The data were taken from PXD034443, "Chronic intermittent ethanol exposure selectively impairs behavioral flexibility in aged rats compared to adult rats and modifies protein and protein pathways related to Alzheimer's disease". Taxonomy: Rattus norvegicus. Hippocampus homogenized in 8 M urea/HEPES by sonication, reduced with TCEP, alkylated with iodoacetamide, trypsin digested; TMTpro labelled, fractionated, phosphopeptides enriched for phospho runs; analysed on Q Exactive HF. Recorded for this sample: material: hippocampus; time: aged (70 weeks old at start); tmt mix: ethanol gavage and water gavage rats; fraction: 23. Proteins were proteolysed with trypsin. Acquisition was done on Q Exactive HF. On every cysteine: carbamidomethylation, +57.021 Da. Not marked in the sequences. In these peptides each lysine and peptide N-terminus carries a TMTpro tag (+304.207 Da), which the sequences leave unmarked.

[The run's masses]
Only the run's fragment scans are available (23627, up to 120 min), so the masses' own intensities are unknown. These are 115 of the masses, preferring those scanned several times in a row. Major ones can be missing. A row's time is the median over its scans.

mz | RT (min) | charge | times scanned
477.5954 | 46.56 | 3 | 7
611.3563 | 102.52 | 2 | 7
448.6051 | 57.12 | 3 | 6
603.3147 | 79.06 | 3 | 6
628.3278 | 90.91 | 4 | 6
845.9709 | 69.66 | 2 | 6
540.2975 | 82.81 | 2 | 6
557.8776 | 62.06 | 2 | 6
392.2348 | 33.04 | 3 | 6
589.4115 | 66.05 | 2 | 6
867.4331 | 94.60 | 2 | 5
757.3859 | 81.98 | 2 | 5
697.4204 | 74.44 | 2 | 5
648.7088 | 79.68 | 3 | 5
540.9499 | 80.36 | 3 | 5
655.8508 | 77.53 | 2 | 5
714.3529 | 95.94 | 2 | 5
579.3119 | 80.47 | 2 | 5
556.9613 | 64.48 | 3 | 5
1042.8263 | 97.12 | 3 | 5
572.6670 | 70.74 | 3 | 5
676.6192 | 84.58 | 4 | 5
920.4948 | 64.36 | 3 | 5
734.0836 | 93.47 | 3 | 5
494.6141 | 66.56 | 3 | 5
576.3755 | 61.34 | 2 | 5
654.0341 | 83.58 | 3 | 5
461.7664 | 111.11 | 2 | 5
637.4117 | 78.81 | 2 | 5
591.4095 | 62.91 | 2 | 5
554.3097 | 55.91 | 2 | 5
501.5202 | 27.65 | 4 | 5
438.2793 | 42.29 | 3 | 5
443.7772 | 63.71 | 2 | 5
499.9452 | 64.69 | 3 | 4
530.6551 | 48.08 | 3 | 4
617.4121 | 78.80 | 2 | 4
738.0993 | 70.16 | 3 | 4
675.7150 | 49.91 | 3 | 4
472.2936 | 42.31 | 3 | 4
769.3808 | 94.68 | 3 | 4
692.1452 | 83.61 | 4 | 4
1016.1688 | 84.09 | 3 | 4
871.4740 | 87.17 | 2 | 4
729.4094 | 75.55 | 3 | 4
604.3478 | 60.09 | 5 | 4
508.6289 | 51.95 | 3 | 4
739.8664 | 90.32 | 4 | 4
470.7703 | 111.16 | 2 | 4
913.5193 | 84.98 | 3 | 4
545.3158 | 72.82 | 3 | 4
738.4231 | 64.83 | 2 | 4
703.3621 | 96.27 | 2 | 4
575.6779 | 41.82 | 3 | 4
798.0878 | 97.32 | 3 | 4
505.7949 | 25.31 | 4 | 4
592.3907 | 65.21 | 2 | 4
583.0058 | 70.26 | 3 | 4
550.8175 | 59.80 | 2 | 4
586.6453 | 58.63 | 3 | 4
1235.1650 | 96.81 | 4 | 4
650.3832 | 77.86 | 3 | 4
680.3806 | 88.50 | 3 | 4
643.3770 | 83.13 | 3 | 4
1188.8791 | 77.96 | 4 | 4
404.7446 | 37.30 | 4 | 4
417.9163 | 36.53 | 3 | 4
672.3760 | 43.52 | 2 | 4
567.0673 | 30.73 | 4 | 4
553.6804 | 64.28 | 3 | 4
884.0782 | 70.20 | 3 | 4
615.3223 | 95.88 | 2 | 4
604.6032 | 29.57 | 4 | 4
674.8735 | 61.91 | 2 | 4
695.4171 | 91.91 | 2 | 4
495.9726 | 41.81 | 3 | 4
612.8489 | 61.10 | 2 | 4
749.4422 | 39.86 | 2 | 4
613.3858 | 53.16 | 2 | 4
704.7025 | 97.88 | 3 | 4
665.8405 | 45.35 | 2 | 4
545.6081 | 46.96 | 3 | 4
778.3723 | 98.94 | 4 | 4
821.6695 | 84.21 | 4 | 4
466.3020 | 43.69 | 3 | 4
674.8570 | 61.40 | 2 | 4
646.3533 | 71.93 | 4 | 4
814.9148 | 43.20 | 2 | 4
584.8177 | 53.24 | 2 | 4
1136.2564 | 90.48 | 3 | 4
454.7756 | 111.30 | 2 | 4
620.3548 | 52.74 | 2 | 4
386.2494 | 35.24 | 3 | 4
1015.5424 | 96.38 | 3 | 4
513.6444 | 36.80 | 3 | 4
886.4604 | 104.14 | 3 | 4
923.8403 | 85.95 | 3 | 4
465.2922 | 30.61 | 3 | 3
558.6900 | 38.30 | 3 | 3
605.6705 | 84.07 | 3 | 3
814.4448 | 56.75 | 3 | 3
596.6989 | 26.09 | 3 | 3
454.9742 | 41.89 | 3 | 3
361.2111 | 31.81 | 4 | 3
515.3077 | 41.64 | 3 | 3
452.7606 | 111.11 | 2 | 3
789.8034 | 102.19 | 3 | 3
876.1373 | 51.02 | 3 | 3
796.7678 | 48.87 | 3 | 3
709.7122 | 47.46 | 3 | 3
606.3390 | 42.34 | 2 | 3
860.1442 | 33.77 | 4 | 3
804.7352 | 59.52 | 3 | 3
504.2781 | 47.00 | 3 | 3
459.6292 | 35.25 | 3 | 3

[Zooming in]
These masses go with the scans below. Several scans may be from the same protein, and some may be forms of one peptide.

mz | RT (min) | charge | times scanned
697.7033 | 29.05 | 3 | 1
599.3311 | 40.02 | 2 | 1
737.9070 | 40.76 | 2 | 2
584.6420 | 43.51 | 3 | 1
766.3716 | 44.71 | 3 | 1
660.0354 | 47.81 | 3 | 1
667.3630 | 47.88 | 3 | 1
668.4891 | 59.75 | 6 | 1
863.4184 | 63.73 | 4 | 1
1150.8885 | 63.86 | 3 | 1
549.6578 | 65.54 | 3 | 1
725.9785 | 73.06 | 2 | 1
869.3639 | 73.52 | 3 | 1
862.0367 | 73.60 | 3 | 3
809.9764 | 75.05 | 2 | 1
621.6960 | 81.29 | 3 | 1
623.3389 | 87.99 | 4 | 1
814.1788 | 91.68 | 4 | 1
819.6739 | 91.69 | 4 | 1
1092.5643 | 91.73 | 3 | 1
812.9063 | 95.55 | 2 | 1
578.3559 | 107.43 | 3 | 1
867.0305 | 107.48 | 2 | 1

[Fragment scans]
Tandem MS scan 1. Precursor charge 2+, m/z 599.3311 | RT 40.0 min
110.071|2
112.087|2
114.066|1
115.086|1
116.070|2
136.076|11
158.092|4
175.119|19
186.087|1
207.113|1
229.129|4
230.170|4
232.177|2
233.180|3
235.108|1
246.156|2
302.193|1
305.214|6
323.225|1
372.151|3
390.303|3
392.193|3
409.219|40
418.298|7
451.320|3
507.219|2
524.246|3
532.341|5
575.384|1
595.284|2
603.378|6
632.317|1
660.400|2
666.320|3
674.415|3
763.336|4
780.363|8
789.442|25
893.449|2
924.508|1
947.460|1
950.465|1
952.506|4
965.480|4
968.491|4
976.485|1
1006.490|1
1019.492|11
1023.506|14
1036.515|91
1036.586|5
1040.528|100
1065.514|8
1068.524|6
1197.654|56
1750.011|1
Top candidate: INAADYAR
Probability: 0.99
Source protein: Putative protein-lysine deacylase ABHD14B (Abhd14b, Q6DGG1)
Explained peaks: y1 175.119, y2 246.156, y3 409.219, y4 524.246, y5 595.284, y6 666.320, y7 780.363, b1 418.298, b2 532.341, b3 603.378, b4 674.415, b5 789.442, b6 952.506, y1-NH3 158.092, y2-NH3 229.129, y3-NH3 392.193, y4-NH3 507.219, y7-NH3 763.336, a1 390.303, a3 575.384, a6 924.508, precursor 1197.654, internal NAAD 372.151, Imm-R-NH3 112.087, Imm-Y 136.076, tag ion 305.214

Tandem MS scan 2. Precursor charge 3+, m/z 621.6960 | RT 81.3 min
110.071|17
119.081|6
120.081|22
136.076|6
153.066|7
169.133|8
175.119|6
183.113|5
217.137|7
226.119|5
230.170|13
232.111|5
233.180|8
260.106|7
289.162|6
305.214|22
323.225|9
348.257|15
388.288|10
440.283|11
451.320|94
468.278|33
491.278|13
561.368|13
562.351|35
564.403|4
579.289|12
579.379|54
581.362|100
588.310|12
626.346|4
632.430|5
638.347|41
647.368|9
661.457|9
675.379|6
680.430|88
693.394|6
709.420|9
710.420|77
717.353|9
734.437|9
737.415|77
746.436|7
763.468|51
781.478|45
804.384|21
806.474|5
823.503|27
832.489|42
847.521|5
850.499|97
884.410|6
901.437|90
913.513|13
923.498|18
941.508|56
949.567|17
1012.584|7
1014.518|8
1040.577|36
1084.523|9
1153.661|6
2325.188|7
Top candidate: YIVTCVIMQK
Probability: 0.99
Source protein: Dynein light chain Tctex-type 1 (Dynlt1, Q9Z336)
Explained peaks: y1 451.320, y2 579.379, y3 710.420, y4 823.503, b1 468.278, b2 581.362, b3 680.430, b4 781.478, b5 941.508, b6 1040.577, b7 1153.661, y2-H2O 561.368, y2-NH3 562.351, y3-NH3 693.394, y4-NH3 806.474, b4-H2O 763.468, b5-H2O 923.498, a1 440.283, a5 913.513, a6 1012.584, internal CV-CO 232.111, internal CV 260.106, Imm-Y 136.076, tag ion 305.214

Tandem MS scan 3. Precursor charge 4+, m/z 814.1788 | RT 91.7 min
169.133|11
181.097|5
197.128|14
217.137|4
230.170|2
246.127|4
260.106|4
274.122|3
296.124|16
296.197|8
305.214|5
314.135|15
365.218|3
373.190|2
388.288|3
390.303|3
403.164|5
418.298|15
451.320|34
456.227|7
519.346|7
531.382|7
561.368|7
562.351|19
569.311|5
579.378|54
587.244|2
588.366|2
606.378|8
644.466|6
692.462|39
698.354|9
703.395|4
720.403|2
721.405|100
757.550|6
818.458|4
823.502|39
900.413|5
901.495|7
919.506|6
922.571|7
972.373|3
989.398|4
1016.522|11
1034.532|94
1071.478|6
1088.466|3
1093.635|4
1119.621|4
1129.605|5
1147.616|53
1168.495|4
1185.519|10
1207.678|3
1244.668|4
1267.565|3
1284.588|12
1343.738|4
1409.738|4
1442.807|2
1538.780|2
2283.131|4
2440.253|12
Top candidate: LTSDPTDIPVVCLESDNGNVMIQK
Probability: 0.99
Source protein: Ragulator complex protein LAMTOR5 (Lamtor5, D3ZF11)
Explained peaks: y1 451.320, y2 579.378, y3 692.462, y4 823.502, y5 922.571, y7 1093.635, y8 1207.678, y10 1409.738, y11 1538.780, b1 418.298, b2 519.346, b3 606.378, b4 721.405, b5 818.458, b6 919.506, b7 1034.532, b8 1147.616, b9 1244.668, b10 1343.738, b11 1442.807, y2-H2O 561.368, y2-NH3 562.351, b3-H2O 588.366, b4-H2O 703.395, b6-H2O 901.495, b7-H2O 1016.522, b8-H2O 1129.605, a1 390.303, a8 1119.621, internal PV-CO 169.133, internal PV 197.128, internal CL-CO 246.127, internal VC 260.106, internal CL 274.122, internal DPT-H2O 296.124, internal PVV 296.197, internal DPT 314.135, internal VCL 373.190, internal CLE 403.164, internal PVVC 456.227, internal PVVCL 569.311, internal PVVCLE 698.354, tag ion 305.214

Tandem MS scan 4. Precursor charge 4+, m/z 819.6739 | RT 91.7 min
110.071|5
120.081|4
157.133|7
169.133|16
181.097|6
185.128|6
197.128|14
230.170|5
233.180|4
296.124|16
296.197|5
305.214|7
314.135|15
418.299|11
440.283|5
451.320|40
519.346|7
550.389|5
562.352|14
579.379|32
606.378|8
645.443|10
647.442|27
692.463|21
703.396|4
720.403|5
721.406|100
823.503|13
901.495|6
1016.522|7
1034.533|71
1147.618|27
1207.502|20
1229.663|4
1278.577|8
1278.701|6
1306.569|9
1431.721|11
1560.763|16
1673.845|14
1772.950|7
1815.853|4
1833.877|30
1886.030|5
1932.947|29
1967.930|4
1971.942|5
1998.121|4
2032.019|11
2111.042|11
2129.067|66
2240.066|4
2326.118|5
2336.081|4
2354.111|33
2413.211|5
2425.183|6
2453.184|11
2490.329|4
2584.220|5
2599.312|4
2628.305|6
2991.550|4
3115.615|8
Compared with scan 3, the neutral mass is about 21.98 Da heavier. Shared peaks include that scan's b3, b4, b7, b8, y1, y2, y3 and y4. Shifted by that mass: scan 3's y10 to 1431.721, y11 to 1560.763.
Top candidate: LTSDPTDIPVVCLESDNGNVMIQK plus a sodium ion in place of a proton (+21.982 Da), site not determined
Probability: 0.90
Source protein: Ragulator complex protein LAMTOR5 (Lamtor5, D3ZF11)
Explained peaks: y1 451.320, y2 579.379, y3 692.463, y4 823.503, y10 1431.721, y11 1560.763, y12 1673.845, y13 1833.877, y14 1932.947, y15 2032.019, y16 2129.067, b1 418.299, b2 519.346, b3 606.378, b4 721.406, b7 1034.533, b8 1147.618, b18 2240.066, b19 2354.111, b20 2453.184, b21 2584.220, y2-NH3 562.352, y13-H2O 1815.853, y16-H2O 2111.042, b4-H2O 703.396, b6-H2O 901.495, a19 2326.118, a20 2425.183, internal PV-CO 169.133, internal PV 197.128, internal DPT-H2O 296.124, internal PVV 296.197, internal DPT 314.135, tag ion 305.214

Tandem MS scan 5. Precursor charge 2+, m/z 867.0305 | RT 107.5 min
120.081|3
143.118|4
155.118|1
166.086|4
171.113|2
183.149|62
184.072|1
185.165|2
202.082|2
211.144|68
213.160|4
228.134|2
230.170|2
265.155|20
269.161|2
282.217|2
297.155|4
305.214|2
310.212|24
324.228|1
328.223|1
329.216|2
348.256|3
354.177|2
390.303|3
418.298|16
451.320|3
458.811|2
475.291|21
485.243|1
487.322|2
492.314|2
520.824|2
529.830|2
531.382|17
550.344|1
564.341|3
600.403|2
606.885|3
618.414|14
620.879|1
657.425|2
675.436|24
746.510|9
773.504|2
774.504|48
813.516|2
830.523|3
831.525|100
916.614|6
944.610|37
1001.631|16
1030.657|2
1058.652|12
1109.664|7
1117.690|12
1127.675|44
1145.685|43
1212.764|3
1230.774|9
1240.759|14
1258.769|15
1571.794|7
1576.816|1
Top candidate: LLSGVGIGGSIPIVF
Probability: 0.99
Source protein: Synaptic vesicle glycoprotein 2A (Sv2a, Q02563)
Explained peaks: y1 166.086, y2 265.155, y4 475.291, b1 418.298, b2 531.382, b3 618.414, b4 675.436, b5 774.504, b6 831.525, b7 944.610, b8 1001.631, b9 1058.652, b10 1145.685, b11 1258.769, b3-H2O 600.403, b4-H2O 657.425, b6-H2O 813.516, b10-H2O 1127.675, b11-H2O 1240.759, a1 390.303, a5 746.510, a7 916.614, a9 1030.657, a10 1117.690, a11 1230.774, internal GI-CO 143.118, internal GI 171.113, internal IP-CO 183.149, internal GGS-H2O 184.072, internal IV-CO 185.165, internal GGS 202.082, internal IP 211.144, internal IV 213.160, internal GIG 228.134, internal PIV 310.212, internal IPI 324.228, Imm-F 120.081, tag ion 305.214

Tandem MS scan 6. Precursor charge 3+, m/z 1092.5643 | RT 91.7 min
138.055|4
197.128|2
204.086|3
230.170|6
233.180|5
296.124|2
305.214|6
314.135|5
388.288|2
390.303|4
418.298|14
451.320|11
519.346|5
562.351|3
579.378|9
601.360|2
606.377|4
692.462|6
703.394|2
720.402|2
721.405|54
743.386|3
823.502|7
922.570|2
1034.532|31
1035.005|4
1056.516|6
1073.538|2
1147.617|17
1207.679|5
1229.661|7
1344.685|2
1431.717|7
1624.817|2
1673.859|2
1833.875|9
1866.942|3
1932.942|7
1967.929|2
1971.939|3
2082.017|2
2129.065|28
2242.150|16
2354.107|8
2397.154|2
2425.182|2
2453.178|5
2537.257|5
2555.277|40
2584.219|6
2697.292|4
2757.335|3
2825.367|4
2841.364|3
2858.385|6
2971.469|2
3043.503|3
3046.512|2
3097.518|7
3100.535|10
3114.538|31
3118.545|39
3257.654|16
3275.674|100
The same neutral mass as scan 4, in a different charge state and at about the same time. A modification may sit on another residue here, which would move the fragments between the two sites. Shared peaks include that scan's y1, y2, y3, y4, y12, y13, y14 and y16.
Top candidate: LTSDPTDIPVVCLESDNGNVMIQK, carrying a sodium ion in place of a proton (+21.982 Da) at an undetermined site
Probability: 0.90
Source protein: Ragulator complex protein LAMTOR5 (Lamtor5, D3ZF11)
Explained peaks: y1 451.320, y2 579.378, y3 692.462, y4 823.502, y5 922.570, y8 1207.679, y12 1673.859, y13 1833.875, y14 1932.942, y16 2129.065, y17 2242.150, y20 2555.277, y22 2757.335, y23 2858.385, b1 418.298, b2 519.346, b3 606.377, b4 721.405, b7 1034.532, b8 1147.617, b14 1866.942, b19 2354.107, b20 2453.178, b21 2584.219, b22 2697.292, b23 2825.367, y2-NH3 562.351, y16-NH3^2+ 1056.516, y20-H2O 2537.257, y23-NH3 2841.364, b4-H2O 703.394, a1 390.303, a20 2425.182, precursor 3275.674, internal PV 197.128, internal DPT-H2O 296.124, internal DPT 314.135, tag ion 305.214

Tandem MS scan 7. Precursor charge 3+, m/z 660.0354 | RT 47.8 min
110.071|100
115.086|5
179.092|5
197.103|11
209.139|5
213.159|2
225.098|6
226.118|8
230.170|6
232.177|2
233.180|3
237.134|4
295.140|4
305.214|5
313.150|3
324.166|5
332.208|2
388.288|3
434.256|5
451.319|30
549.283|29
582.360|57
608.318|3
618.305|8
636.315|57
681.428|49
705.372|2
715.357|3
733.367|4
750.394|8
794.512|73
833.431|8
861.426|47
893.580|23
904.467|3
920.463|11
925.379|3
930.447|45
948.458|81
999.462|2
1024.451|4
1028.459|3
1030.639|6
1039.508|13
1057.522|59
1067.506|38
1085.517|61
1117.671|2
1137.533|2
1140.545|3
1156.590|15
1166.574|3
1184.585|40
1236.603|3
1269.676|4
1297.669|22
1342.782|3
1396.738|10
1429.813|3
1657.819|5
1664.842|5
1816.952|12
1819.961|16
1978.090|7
Top candidate: EDSPQSHVLVMK
Probability: 0.99
Source protein: Sodium/potassium-transporting ATPase subunit alpha-2 (Atp1a2, P06686)
Explained peaks: y1 451.319, y2 582.360, y3 681.428, y4 794.512, y5 893.580, y6 1030.639, y7 1117.671, y9 1342.782, y10 1429.813, b1 434.256, b2 549.283, b3 636.315, b4 733.367, b5 861.426, b6 948.458, b7 1085.517, b8 1184.585, b9 1297.669, b10 1396.738, b3-H2O 618.305, b4-H2O 715.357, b6-H2O 930.447, b7-H2O 1067.506, b8-H2O 1166.574, a3 608.318, a4 705.372, a5 833.431, a6 920.463, a7 1057.522, a8 1156.590, a9 1269.676, precursor 1978.090, internal SH-CO 197.103, internal HV-CO 209.139, internal VL 213.159, internal SH 225.098, internal PQ 226.118, internal HV 237.134, internal SPQ-H2O 295.140, internal SPQ 313.150, internal SHV 324.166, Imm-H 110.071, tag ion 305.214

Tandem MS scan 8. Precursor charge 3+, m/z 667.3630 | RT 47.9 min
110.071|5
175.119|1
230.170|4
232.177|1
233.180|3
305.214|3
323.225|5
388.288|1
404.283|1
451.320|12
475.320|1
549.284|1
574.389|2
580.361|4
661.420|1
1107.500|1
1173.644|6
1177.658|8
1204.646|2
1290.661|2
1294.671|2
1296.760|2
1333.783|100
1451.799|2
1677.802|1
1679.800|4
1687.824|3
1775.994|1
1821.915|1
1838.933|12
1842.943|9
Top candidate: unknown

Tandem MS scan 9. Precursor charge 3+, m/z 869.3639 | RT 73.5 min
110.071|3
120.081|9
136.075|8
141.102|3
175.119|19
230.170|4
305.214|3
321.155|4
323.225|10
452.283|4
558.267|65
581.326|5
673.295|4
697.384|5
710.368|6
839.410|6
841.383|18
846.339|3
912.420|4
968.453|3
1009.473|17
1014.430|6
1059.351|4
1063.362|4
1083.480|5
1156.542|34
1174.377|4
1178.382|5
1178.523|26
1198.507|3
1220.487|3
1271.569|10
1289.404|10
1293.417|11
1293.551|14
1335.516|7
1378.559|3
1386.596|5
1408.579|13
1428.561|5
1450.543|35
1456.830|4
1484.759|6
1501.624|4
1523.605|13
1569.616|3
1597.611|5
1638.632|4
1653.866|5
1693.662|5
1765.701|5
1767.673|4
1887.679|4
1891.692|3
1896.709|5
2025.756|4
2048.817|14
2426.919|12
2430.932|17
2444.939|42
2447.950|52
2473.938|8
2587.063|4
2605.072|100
Top candidate: FEEEEDDDDFPAPADGYYR + a sodium ion in place of a proton (+21.982 Da) (site open)
Probability: 0.90
Source protein: Synaptic vesicle glycoprotein 2A (Sv2a, Q02563)
Explained peaks: y1 175.119, y4 558.267, y5 673.295, y7 841.383, y8 912.420, y9 1009.473, y10 1156.542, y11 1271.569, y12 1408.579, y13 1523.605, y14 1638.632, y15 1767.673, y16 1896.709, y17 2025.756, b1 452.283, b2 581.326, b3 710.368, b4 839.410, b5 968.453, b6 1083.480, b7 1198.507, b8 1335.516, b9 1450.543, b10 1597.611, b12 1765.701, b15 2048.817, y2-NH3 321.155, a10 1569.616, Imm-F 120.081, Imm-Y 136.075, tag ion 305.214

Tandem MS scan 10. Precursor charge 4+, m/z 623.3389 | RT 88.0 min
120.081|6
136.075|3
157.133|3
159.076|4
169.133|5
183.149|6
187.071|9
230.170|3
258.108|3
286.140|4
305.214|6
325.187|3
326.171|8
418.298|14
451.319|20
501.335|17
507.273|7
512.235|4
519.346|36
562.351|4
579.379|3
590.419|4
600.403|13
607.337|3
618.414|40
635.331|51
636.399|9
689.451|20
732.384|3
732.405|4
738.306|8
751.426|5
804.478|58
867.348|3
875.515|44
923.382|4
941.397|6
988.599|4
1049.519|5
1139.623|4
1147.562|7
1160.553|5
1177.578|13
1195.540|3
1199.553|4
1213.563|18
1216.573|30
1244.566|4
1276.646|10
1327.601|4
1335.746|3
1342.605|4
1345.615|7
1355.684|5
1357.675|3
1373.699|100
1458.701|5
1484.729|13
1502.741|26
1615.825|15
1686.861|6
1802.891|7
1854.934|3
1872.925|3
Top candidate: unassigned

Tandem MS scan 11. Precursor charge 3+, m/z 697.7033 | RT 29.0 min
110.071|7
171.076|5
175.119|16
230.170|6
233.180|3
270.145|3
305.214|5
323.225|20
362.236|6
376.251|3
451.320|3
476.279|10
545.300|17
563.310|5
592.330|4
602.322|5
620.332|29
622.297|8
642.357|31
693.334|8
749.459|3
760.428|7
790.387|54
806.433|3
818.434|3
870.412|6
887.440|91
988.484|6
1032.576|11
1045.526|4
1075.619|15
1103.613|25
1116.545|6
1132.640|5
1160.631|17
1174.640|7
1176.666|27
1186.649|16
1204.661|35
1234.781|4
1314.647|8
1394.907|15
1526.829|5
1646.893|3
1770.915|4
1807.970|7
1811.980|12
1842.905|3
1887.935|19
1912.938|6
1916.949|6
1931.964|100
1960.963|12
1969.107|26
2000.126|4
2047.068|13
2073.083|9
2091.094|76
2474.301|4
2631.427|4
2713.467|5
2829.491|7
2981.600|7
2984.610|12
Top candidate: RNTTPTGATPPAGMASTR
Probability: 0.99
Source protein: Microtubule-associated protein 4 (Map4, Q5M7W5)
Explained peaks: y1 175.119, y6 622.297, y7 693.334, y8 790.387, y9 887.440, y10 988.484, y12 1116.545, y14 1314.647, b7 1032.576, b8 1103.613, b9 1204.661, b13 1526.829, y9-NH3 870.412, b4-NH3 760.428, b9-H2O 1186.649, b10-H2O^2+ 642.357, a8 1075.619, a9 1176.666, precursor 2091.094, internal ATP 270.145, tag ion 305.214

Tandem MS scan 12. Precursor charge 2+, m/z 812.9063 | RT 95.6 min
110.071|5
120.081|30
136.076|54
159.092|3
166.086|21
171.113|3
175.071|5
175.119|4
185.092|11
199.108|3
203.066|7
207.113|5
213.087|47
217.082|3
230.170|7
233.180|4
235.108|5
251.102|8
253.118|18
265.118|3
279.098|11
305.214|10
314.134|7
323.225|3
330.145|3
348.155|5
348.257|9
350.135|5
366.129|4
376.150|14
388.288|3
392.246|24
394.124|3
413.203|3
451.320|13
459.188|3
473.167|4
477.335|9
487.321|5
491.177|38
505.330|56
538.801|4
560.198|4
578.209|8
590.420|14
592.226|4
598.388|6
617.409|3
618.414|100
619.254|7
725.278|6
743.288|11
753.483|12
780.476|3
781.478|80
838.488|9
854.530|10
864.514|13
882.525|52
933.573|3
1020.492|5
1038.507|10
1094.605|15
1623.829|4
Top candidate: SLIYTPDYDSF
Probability: 0.99
Source protein: Malic enzyme (Me3, A0A0G2K4C6)
Explained peaks: y1 166.086, y2 253.118, y6 743.288, b1 392.246, b2 505.330, b3 618.414, b4 781.478, b5 882.525, b7 1094.605, y2-H2O 235.108, y3-H2O 350.135, y6-H2O 725.278, b2-H2O 487.321, b5-H2O 864.514, a2 477.335, a3 590.420, a4 753.483, a5 854.530, internal TP-CO 171.113, internal DS-CO 175.071, internal PD-CO 185.092, internal TP 199.108, internal DS 203.066, internal PD 213.087, internal DY-CO 251.102, internal YT 265.118, internal DY 279.098, internal TPD 314.134, internal YDS 366.129, internal PDY 376.150, internal DYD 394.124, internal PDYD 491.177, internal PDYDS 578.209, Imm-F 120.081, Imm-Y 136.076, tag ion 305.214

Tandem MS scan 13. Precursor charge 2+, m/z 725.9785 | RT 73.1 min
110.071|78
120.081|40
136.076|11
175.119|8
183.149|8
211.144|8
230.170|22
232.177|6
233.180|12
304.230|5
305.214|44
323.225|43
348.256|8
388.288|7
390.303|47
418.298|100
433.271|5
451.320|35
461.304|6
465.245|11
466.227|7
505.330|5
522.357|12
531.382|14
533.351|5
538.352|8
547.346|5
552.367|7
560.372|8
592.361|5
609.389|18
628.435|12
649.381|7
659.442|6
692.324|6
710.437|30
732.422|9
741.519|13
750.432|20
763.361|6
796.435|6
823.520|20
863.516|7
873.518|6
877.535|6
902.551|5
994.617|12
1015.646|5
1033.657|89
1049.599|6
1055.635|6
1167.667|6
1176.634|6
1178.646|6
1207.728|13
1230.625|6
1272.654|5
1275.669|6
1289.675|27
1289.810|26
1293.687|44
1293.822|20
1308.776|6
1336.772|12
Top candidate: IPIITSAK
Probability: 0.99
Source protein: Microfibrillar-associated protein 3-like (Mfap3l, Q6AYP2) (or a close relative)
Explained peaks: y1 451.320, y2 522.357, y3 609.389, y4 710.437, y5 823.520, y7 1033.657, b1 418.298, b3 628.435, b4 741.519, y2-NH3 505.330, y3-NH3 592.361, y7-H2O 1015.646, a1 390.303, tag ion 305.214

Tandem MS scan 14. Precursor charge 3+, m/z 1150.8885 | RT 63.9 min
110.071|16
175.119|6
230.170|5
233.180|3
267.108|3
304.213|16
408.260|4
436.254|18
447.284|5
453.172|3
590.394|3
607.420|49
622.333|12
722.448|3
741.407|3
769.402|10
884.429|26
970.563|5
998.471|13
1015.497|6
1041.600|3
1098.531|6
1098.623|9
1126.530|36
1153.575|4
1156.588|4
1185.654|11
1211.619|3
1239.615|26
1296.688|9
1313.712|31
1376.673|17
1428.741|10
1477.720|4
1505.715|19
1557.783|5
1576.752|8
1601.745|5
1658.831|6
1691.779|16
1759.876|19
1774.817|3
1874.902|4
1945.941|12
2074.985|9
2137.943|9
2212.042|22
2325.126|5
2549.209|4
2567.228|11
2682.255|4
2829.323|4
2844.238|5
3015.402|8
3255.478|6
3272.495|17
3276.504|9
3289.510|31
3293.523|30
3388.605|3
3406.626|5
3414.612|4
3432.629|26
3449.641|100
Top candidate: MWFDNQIHEADTTEDQSGATFDKR
Probability: 0.99
Source protein: Sodium/potassium-transporting ATPase subunit alpha-2 (Atp1a2, P06686)
Explained peaks: y1 175.119, y2 607.420, y2^2+ 304.213, y3 722.448, y5 970.563, y6 1041.600, y7 1098.623, y8 1185.654, y9 1313.712, y10 1428.741, y11 1557.783, y12 1658.831, y13 1759.876, y14 1874.902, y15 1945.941, y16 2074.985, y17 2212.042, y18 2325.126, y20 2567.228, y21 2682.255, y22 2829.323, y23 3015.402, b1 436.254, b2 622.333, b3 769.402, b4 884.429, b5 998.471, b6 1126.530, b7 1239.615, b8 1376.673, b9 1505.715, b10 1576.752, b11 1691.779, b15 2137.943, b22 2844.238, y2-NH3 590.394, y9-NH3 1296.688, y20-H2O 2549.209, b12-H2O 1774.817, a1 408.260, a3 741.407, a6 1098.531, a7 1211.619, a9 1477.720, internal HE 267.108, internal HEAD 453.172, Imm-H 110.071

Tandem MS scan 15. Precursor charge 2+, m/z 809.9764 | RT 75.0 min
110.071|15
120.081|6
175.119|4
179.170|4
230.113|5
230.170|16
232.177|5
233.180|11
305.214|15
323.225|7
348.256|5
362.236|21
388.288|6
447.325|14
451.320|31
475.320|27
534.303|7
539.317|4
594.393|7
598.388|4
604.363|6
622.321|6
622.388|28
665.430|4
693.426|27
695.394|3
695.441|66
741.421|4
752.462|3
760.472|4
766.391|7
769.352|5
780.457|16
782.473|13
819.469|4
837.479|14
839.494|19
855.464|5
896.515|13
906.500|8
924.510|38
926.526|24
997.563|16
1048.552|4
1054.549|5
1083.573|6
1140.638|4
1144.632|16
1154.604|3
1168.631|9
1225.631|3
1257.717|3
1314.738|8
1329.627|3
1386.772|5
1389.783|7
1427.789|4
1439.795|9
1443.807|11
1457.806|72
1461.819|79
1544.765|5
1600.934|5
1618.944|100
Top candidate: GIFASGSPFK
Probability: 0.99
Source protein: Malic enzyme (Me3, A0A0G2K4C6)
Explained peaks: y1 451.320, y2 598.388, y3 695.441, y4 782.473, y5 839.494, y6 926.526, y7 997.563, y8 1144.632, y9 1257.717, b1 362.236, b2 475.320, b3 622.388, b4 693.426, b5 780.457, b6 837.479, b7 924.510, b9 1168.631, b6-H2O 819.469, b7-H2O 906.500, a2 447.325, a3 594.393, a4 665.430, a5 752.462, a7 896.515, a9 1140.638, precursor 1618.944, Imm-F 120.081, tag ion 305.214

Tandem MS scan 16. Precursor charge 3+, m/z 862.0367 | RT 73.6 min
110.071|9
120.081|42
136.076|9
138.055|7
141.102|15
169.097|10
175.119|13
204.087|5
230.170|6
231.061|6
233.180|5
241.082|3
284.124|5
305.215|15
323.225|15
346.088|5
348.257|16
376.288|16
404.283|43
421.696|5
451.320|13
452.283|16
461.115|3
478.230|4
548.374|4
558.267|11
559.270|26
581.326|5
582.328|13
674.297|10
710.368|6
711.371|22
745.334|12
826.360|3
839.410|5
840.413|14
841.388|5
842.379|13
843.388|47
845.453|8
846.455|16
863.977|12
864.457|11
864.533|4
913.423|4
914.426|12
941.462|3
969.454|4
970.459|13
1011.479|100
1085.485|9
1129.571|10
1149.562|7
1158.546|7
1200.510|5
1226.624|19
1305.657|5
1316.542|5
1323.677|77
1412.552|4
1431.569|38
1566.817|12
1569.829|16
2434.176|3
Relative to scan 9, this peptide measures about 21.98 Da lighter. Shared peaks include scan 9's b1, b2, b3, b4, y1, y4 and y7.
Top candidate: FEEEEDDDDFPAPADGYYR
Probability: 0.90
Source protein: Synaptic vesicle glycoprotein 2A (Sv2a, Q02563)
Explained peaks: y1 175.119, y4 558.267, y7 841.388, b1 452.283, b2 581.326, b3 710.368, b4 839.410, Imm-F 120.081, Imm-Y 136.076, tag ion 305.215

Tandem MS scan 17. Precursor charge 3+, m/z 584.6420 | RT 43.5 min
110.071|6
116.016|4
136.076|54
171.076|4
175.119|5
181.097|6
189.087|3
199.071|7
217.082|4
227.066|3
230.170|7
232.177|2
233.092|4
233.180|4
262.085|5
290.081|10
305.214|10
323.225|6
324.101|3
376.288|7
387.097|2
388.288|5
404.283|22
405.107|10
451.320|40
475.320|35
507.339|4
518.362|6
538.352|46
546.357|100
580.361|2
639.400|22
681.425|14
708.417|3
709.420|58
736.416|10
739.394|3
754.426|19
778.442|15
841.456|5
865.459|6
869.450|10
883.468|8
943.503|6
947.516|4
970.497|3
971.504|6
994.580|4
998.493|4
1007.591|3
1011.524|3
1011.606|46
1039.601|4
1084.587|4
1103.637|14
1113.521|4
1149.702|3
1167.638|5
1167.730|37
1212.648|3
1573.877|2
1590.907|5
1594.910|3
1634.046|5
Top candidate: VAAYCEDTSK
Probability: 0.99
Source protein: All-trans retinoic acid-induced differentiation factor (Atraid, A0ABK0LIT8)
Explained peaks: y1 451.320, y2 538.352, y3 639.400, y4 754.426, y5 883.468, b1 404.283, b2 475.320, b3 546.357, b4 709.420, b5 869.450, b6 998.493, b7 1113.521, y4-H2O 736.416, y5-H2O 865.459, a1 376.288, a3 518.362, a4 681.425, a5 841.456, a6 970.497, internal TS-H2O 171.076, internal TS 189.087, internal DT-H2O 199.071, internal DT 217.082, internal CE-CO 262.085, internal CE 290.081, internal YC 324.101, internal CED-H2O 387.097, internal CED 405.107, Imm-Y 136.076, tag ion 305.214

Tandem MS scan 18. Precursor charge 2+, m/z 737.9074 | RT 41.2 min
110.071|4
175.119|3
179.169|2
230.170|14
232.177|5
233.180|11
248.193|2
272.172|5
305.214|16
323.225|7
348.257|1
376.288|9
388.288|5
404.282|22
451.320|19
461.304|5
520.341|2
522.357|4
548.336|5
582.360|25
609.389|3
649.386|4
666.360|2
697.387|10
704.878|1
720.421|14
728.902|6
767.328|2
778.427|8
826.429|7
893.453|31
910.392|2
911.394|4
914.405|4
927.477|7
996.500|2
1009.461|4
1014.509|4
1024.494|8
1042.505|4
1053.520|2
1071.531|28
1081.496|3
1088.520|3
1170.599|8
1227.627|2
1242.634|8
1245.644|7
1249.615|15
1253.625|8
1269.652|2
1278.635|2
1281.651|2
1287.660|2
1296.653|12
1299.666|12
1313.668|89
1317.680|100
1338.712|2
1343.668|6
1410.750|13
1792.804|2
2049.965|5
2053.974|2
Top candidate: VGSTEN[Deamidated]MK
Probability: 0.99
Source protein: Microtubule-associated protein 4 (Map4, Q5M7W5)
Explained peaks: y1 451.320, y2 582.360, y3 697.387, y4 826.429, y5 927.477, y6 1014.509, y7 1071.531, b1 404.282, b2 461.304, b3 548.336, b4 649.386, b5 778.427, b6 893.453, b7 1024.494, y6-H2O 996.500, y7-H2O 1053.520, a1 376.288, a3 520.341, precursor-H2O^2+ 728.902, tag ion 305.214

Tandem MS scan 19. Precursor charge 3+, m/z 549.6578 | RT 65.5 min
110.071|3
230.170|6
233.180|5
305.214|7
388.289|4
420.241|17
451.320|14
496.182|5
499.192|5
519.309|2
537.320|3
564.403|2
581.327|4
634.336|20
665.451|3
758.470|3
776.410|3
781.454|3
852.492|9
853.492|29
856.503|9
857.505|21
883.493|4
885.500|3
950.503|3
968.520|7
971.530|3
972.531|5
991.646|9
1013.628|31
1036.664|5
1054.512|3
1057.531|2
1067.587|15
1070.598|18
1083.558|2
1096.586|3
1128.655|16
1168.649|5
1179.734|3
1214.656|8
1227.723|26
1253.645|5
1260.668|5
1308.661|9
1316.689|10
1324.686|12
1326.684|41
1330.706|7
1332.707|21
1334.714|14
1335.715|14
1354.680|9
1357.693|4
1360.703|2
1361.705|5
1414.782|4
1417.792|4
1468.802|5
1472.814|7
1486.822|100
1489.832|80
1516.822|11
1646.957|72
Top candidate: no confident match

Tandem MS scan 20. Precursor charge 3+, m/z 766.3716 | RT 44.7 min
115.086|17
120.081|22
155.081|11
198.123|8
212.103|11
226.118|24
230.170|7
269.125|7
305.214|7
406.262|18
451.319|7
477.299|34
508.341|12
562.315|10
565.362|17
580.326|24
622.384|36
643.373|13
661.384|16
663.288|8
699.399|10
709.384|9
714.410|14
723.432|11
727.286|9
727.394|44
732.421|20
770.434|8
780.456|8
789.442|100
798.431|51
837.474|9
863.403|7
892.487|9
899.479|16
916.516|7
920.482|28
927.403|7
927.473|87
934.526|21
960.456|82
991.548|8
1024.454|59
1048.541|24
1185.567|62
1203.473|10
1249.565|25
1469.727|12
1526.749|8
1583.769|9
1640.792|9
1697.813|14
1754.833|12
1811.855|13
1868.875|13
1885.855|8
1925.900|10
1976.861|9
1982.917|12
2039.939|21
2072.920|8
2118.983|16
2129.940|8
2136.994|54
Top candidate: TAPSAGMQPQPSLCSSAM[Oxidation]R
Probability: 0.99
Source protein: calcium/calmodulin-dependent protein kinase (Camk2g, A0ABK0M3B6)
Explained peaks: y6 727.286, y8 927.403, y9 1024.454, y11 1249.565, b1 406.262, b2 477.299, b4 661.384, b5 732.421, b6 789.442, b7 920.482, b8 1048.541, y6-CH4SO 663.288, y8-CH4SO 863.403, y9-CH4SO 960.456, y11-CH4SO 1185.567, b4-H2O 643.373, b5-H2O 714.410, a7 892.487, tag ion 305.214

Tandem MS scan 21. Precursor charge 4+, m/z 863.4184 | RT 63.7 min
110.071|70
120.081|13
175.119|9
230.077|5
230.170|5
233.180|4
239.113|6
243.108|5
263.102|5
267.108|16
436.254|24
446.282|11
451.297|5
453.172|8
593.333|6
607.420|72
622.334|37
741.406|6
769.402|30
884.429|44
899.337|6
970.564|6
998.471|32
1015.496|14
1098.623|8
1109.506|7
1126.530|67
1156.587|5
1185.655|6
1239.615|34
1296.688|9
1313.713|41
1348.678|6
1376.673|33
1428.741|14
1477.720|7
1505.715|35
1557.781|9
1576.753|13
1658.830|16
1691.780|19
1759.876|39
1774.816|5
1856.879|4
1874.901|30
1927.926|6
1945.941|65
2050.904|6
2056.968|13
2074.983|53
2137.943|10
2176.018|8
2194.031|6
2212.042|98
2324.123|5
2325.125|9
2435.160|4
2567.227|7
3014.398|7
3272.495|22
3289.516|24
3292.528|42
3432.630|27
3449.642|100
The same neutral mass as scan 14, at another charge and at about the same time. Recurring here: scan 14's y12, y13, y14, y15, y16, y17, y18 and y20.
Top candidate: MWFDNQIHEADTTEDQSGATFDKR
Probability: 0.99
Source protein: Sodium/potassium-transporting ATPase subunit alpha-2 (Atp1a2, P06686)
Explained peaks: y1 175.119, y2 607.420, y5 970.564, y7 1098.623, y8 1185.655, y8^2+ 593.333, y9 1313.713, y10 1428.741, y11 1557.781, y12 1658.830, y13 1759.876, y14 1874.901, y15 1945.941, y16 2074.983, y17 2212.042, y18 2325.125, y20 2567.227, b1 436.254, b2 622.334, b3 769.402, b4 884.429, b5 998.471, b6 1126.530, b7 1239.615, b8 1376.673, b9 1505.715, b10 1576.753, b11 1691.780, b15 2137.943, y9-NH3 1296.688, y14-H2O 1856.879, y15-H2O 1927.926, y16-H2O 2056.968, y17-H2O 2194.031, y19-H2O 2435.160, b6-NH3 1109.506, b12-H2O 1774.816, a3 741.406, a8 1348.678, a9 1477.720, internal DN 230.077, internal HE-CO 239.113, internal NQ 243.108, internal FD 263.102, internal HE 267.108, internal HEAD 453.172, Imm-H 110.071, Imm-F 120.081

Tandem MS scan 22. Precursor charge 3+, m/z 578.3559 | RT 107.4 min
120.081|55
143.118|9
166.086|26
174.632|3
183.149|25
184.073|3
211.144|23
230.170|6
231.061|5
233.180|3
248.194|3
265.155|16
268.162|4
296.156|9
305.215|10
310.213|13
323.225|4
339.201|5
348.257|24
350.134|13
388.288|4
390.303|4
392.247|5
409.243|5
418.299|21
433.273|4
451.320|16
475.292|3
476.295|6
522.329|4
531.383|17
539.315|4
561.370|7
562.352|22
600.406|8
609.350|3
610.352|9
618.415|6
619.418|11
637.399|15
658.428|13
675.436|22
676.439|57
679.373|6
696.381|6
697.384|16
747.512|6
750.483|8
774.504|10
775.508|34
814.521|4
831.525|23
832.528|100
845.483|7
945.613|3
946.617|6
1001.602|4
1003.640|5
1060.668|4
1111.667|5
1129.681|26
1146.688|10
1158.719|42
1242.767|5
Same neutral mass as scan 5, in a different charge state and at about the same time. Recurring here: that scan's b2, b3, b4, b5, b6, y1, y2 and y4.
Top candidate: LLSGVGIGGSIPIVF
Probability: 0.99
Source protein: Synaptic vesicle glycoprotein 2A (Sv2a, Q02563)
Explained peaks: y1 166.086, y2 265.155, y4 475.292, b1 418.299, b2 531.383, b3 618.415, b4 675.436, b5 774.504, b6 831.525, b3-H2O 600.406, a1 390.303, internal PIV 310.213, Imm-F 120.081, tag ion 305.215

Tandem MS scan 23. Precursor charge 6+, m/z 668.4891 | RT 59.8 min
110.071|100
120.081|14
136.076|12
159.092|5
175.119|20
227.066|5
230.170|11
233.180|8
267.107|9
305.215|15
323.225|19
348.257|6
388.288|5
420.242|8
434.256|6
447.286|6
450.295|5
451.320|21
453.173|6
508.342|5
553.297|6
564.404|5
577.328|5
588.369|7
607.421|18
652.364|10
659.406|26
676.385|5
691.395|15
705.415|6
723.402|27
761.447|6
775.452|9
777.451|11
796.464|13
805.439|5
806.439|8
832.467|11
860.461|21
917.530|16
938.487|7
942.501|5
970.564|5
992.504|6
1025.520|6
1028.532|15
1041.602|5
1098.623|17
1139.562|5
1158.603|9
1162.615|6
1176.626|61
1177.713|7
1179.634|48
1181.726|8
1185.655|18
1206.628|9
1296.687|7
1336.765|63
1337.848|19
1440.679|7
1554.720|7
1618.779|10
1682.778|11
Relative to scan 21, this peptide measures about 555.25 Da heavier. The peaks in common include scan 21's y1, y2, y5, y7 and y8.
Top candidate: M[Oxidation]TVAHMWFDNQIHEADTTEDQSGATFDKR
Probability: 0.90
Source protein: Sodium/potassium-transporting ATPase subunit alpha-2 (Atp1a2, P06686)
Explained peaks: y1 175.119, y2 607.421, y5 970.564, y6 1041.602, y7 1098.623, y8 1185.655, b2 553.297, b3 652.364, b4 723.402, b5 860.461, y3-NH3 705.415, y9-NH3 1296.687, b3-CH4SO 588.369, b4-CH4SO 659.406, b5-CH4SO 796.464, a5 832.467, internal HEAD 453.173, Imm-H 110.071, Imm-F 120.081, Imm-W 159.092, tag ion 305.215

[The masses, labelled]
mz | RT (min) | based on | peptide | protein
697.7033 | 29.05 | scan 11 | RNTTPTGATPPAGMASTR | Map4
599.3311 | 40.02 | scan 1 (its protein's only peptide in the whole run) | INAADYAR | Abhd14b (rests on one peptide)
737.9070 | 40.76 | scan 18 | VGSTEN[Deamidated]MK | Map4
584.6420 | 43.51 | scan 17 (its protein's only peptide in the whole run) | VAAYCEDTSK | Atraid (rests on one peptide)
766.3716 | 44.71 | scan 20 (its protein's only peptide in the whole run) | TAPSAGMQPQPSLCSSAM[Oxidation]R | Camk2g (rests on one peptide)
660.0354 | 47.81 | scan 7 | EDSPQSHVLVMK | Atp1a2
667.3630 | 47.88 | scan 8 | unknown | -
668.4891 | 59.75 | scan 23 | M[Oxidation]TVAHMWFDNQIHEADTTEDQSGATFDKR | Atp1a2
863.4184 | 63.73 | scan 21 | MWFDNQIHEADTTEDQSGATFDKR | Atp1a2
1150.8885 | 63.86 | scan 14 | MWFDNQIHEADTTEDQSGATFDKR | Atp1a2
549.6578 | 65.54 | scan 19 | unknown | -
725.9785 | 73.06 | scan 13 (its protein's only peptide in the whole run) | IPIITSAK | Mfap3l (or a close relative) (rests on one peptide)
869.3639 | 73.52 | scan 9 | FEEEEDDDDFPAPADGYYR and a sodium ion in place of a proton (+21.982 Da), position not fixed by the fragments | Sv2a
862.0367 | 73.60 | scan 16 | FEEEEDDDDFPAPADGYYR | Sv2a
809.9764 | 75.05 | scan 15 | GIFASGSPFK | Me3
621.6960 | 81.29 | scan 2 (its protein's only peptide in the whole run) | YIVTCVIMQK | Dynlt1 (rests on one peptide)
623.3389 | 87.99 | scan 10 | unknown | -
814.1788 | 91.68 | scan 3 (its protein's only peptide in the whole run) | LTSDPTDIPVVCLESDNGNVMIQK | Lamtor5 (rests on one peptide)
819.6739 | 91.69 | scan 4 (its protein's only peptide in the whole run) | LTSDPTDIPVVCLESDNGNVMIQK with a sodium ion in place of a proton (+21.982 Da); the site is not settled | Lamtor5 (rests on one peptide)
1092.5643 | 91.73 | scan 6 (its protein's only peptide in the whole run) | LTSDPTDIPVVCLESDNGNVMIQK, carrying a sodium ion in place of a proton (+21.982 Da) at an undetermined site | Lamtor5 (rests on one peptide)
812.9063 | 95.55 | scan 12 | SLIYTPDYDSF | Me3
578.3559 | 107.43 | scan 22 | LLSGVGIGGSIPIVF | Sv2a
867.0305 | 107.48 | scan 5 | LLSGVGIGGSIPIVF | Sv2a

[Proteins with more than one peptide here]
- Scans 5, 9, 16 and 22: 2 peptides of Synaptic vesicle glycoprotein 2A (Sv2a, Q02563). These scans cover residues 49-67 and 263-277 of its 742 residues.
- Scans 7, 14, 21 and 23: 3 peptides of Sodium/potassium-transporting ATPase subunit alpha-2 (Atp1a2, P06686). These scans cover residues 384-412 and 494-505 of its 1020 residues.
- Scans 11 and 18: 2 peptides of Microtubule-associated protein 4 (Map4, Q5M7W5). These scans cover residues 845-862 and 913-920 of its 1057 residues.
- Scans 12 and 15: 2 peptides of Malic enzyme (Me3, A0A0G2K4C6). These scans cover residues 517-526 and 631-641 of its 658 residues.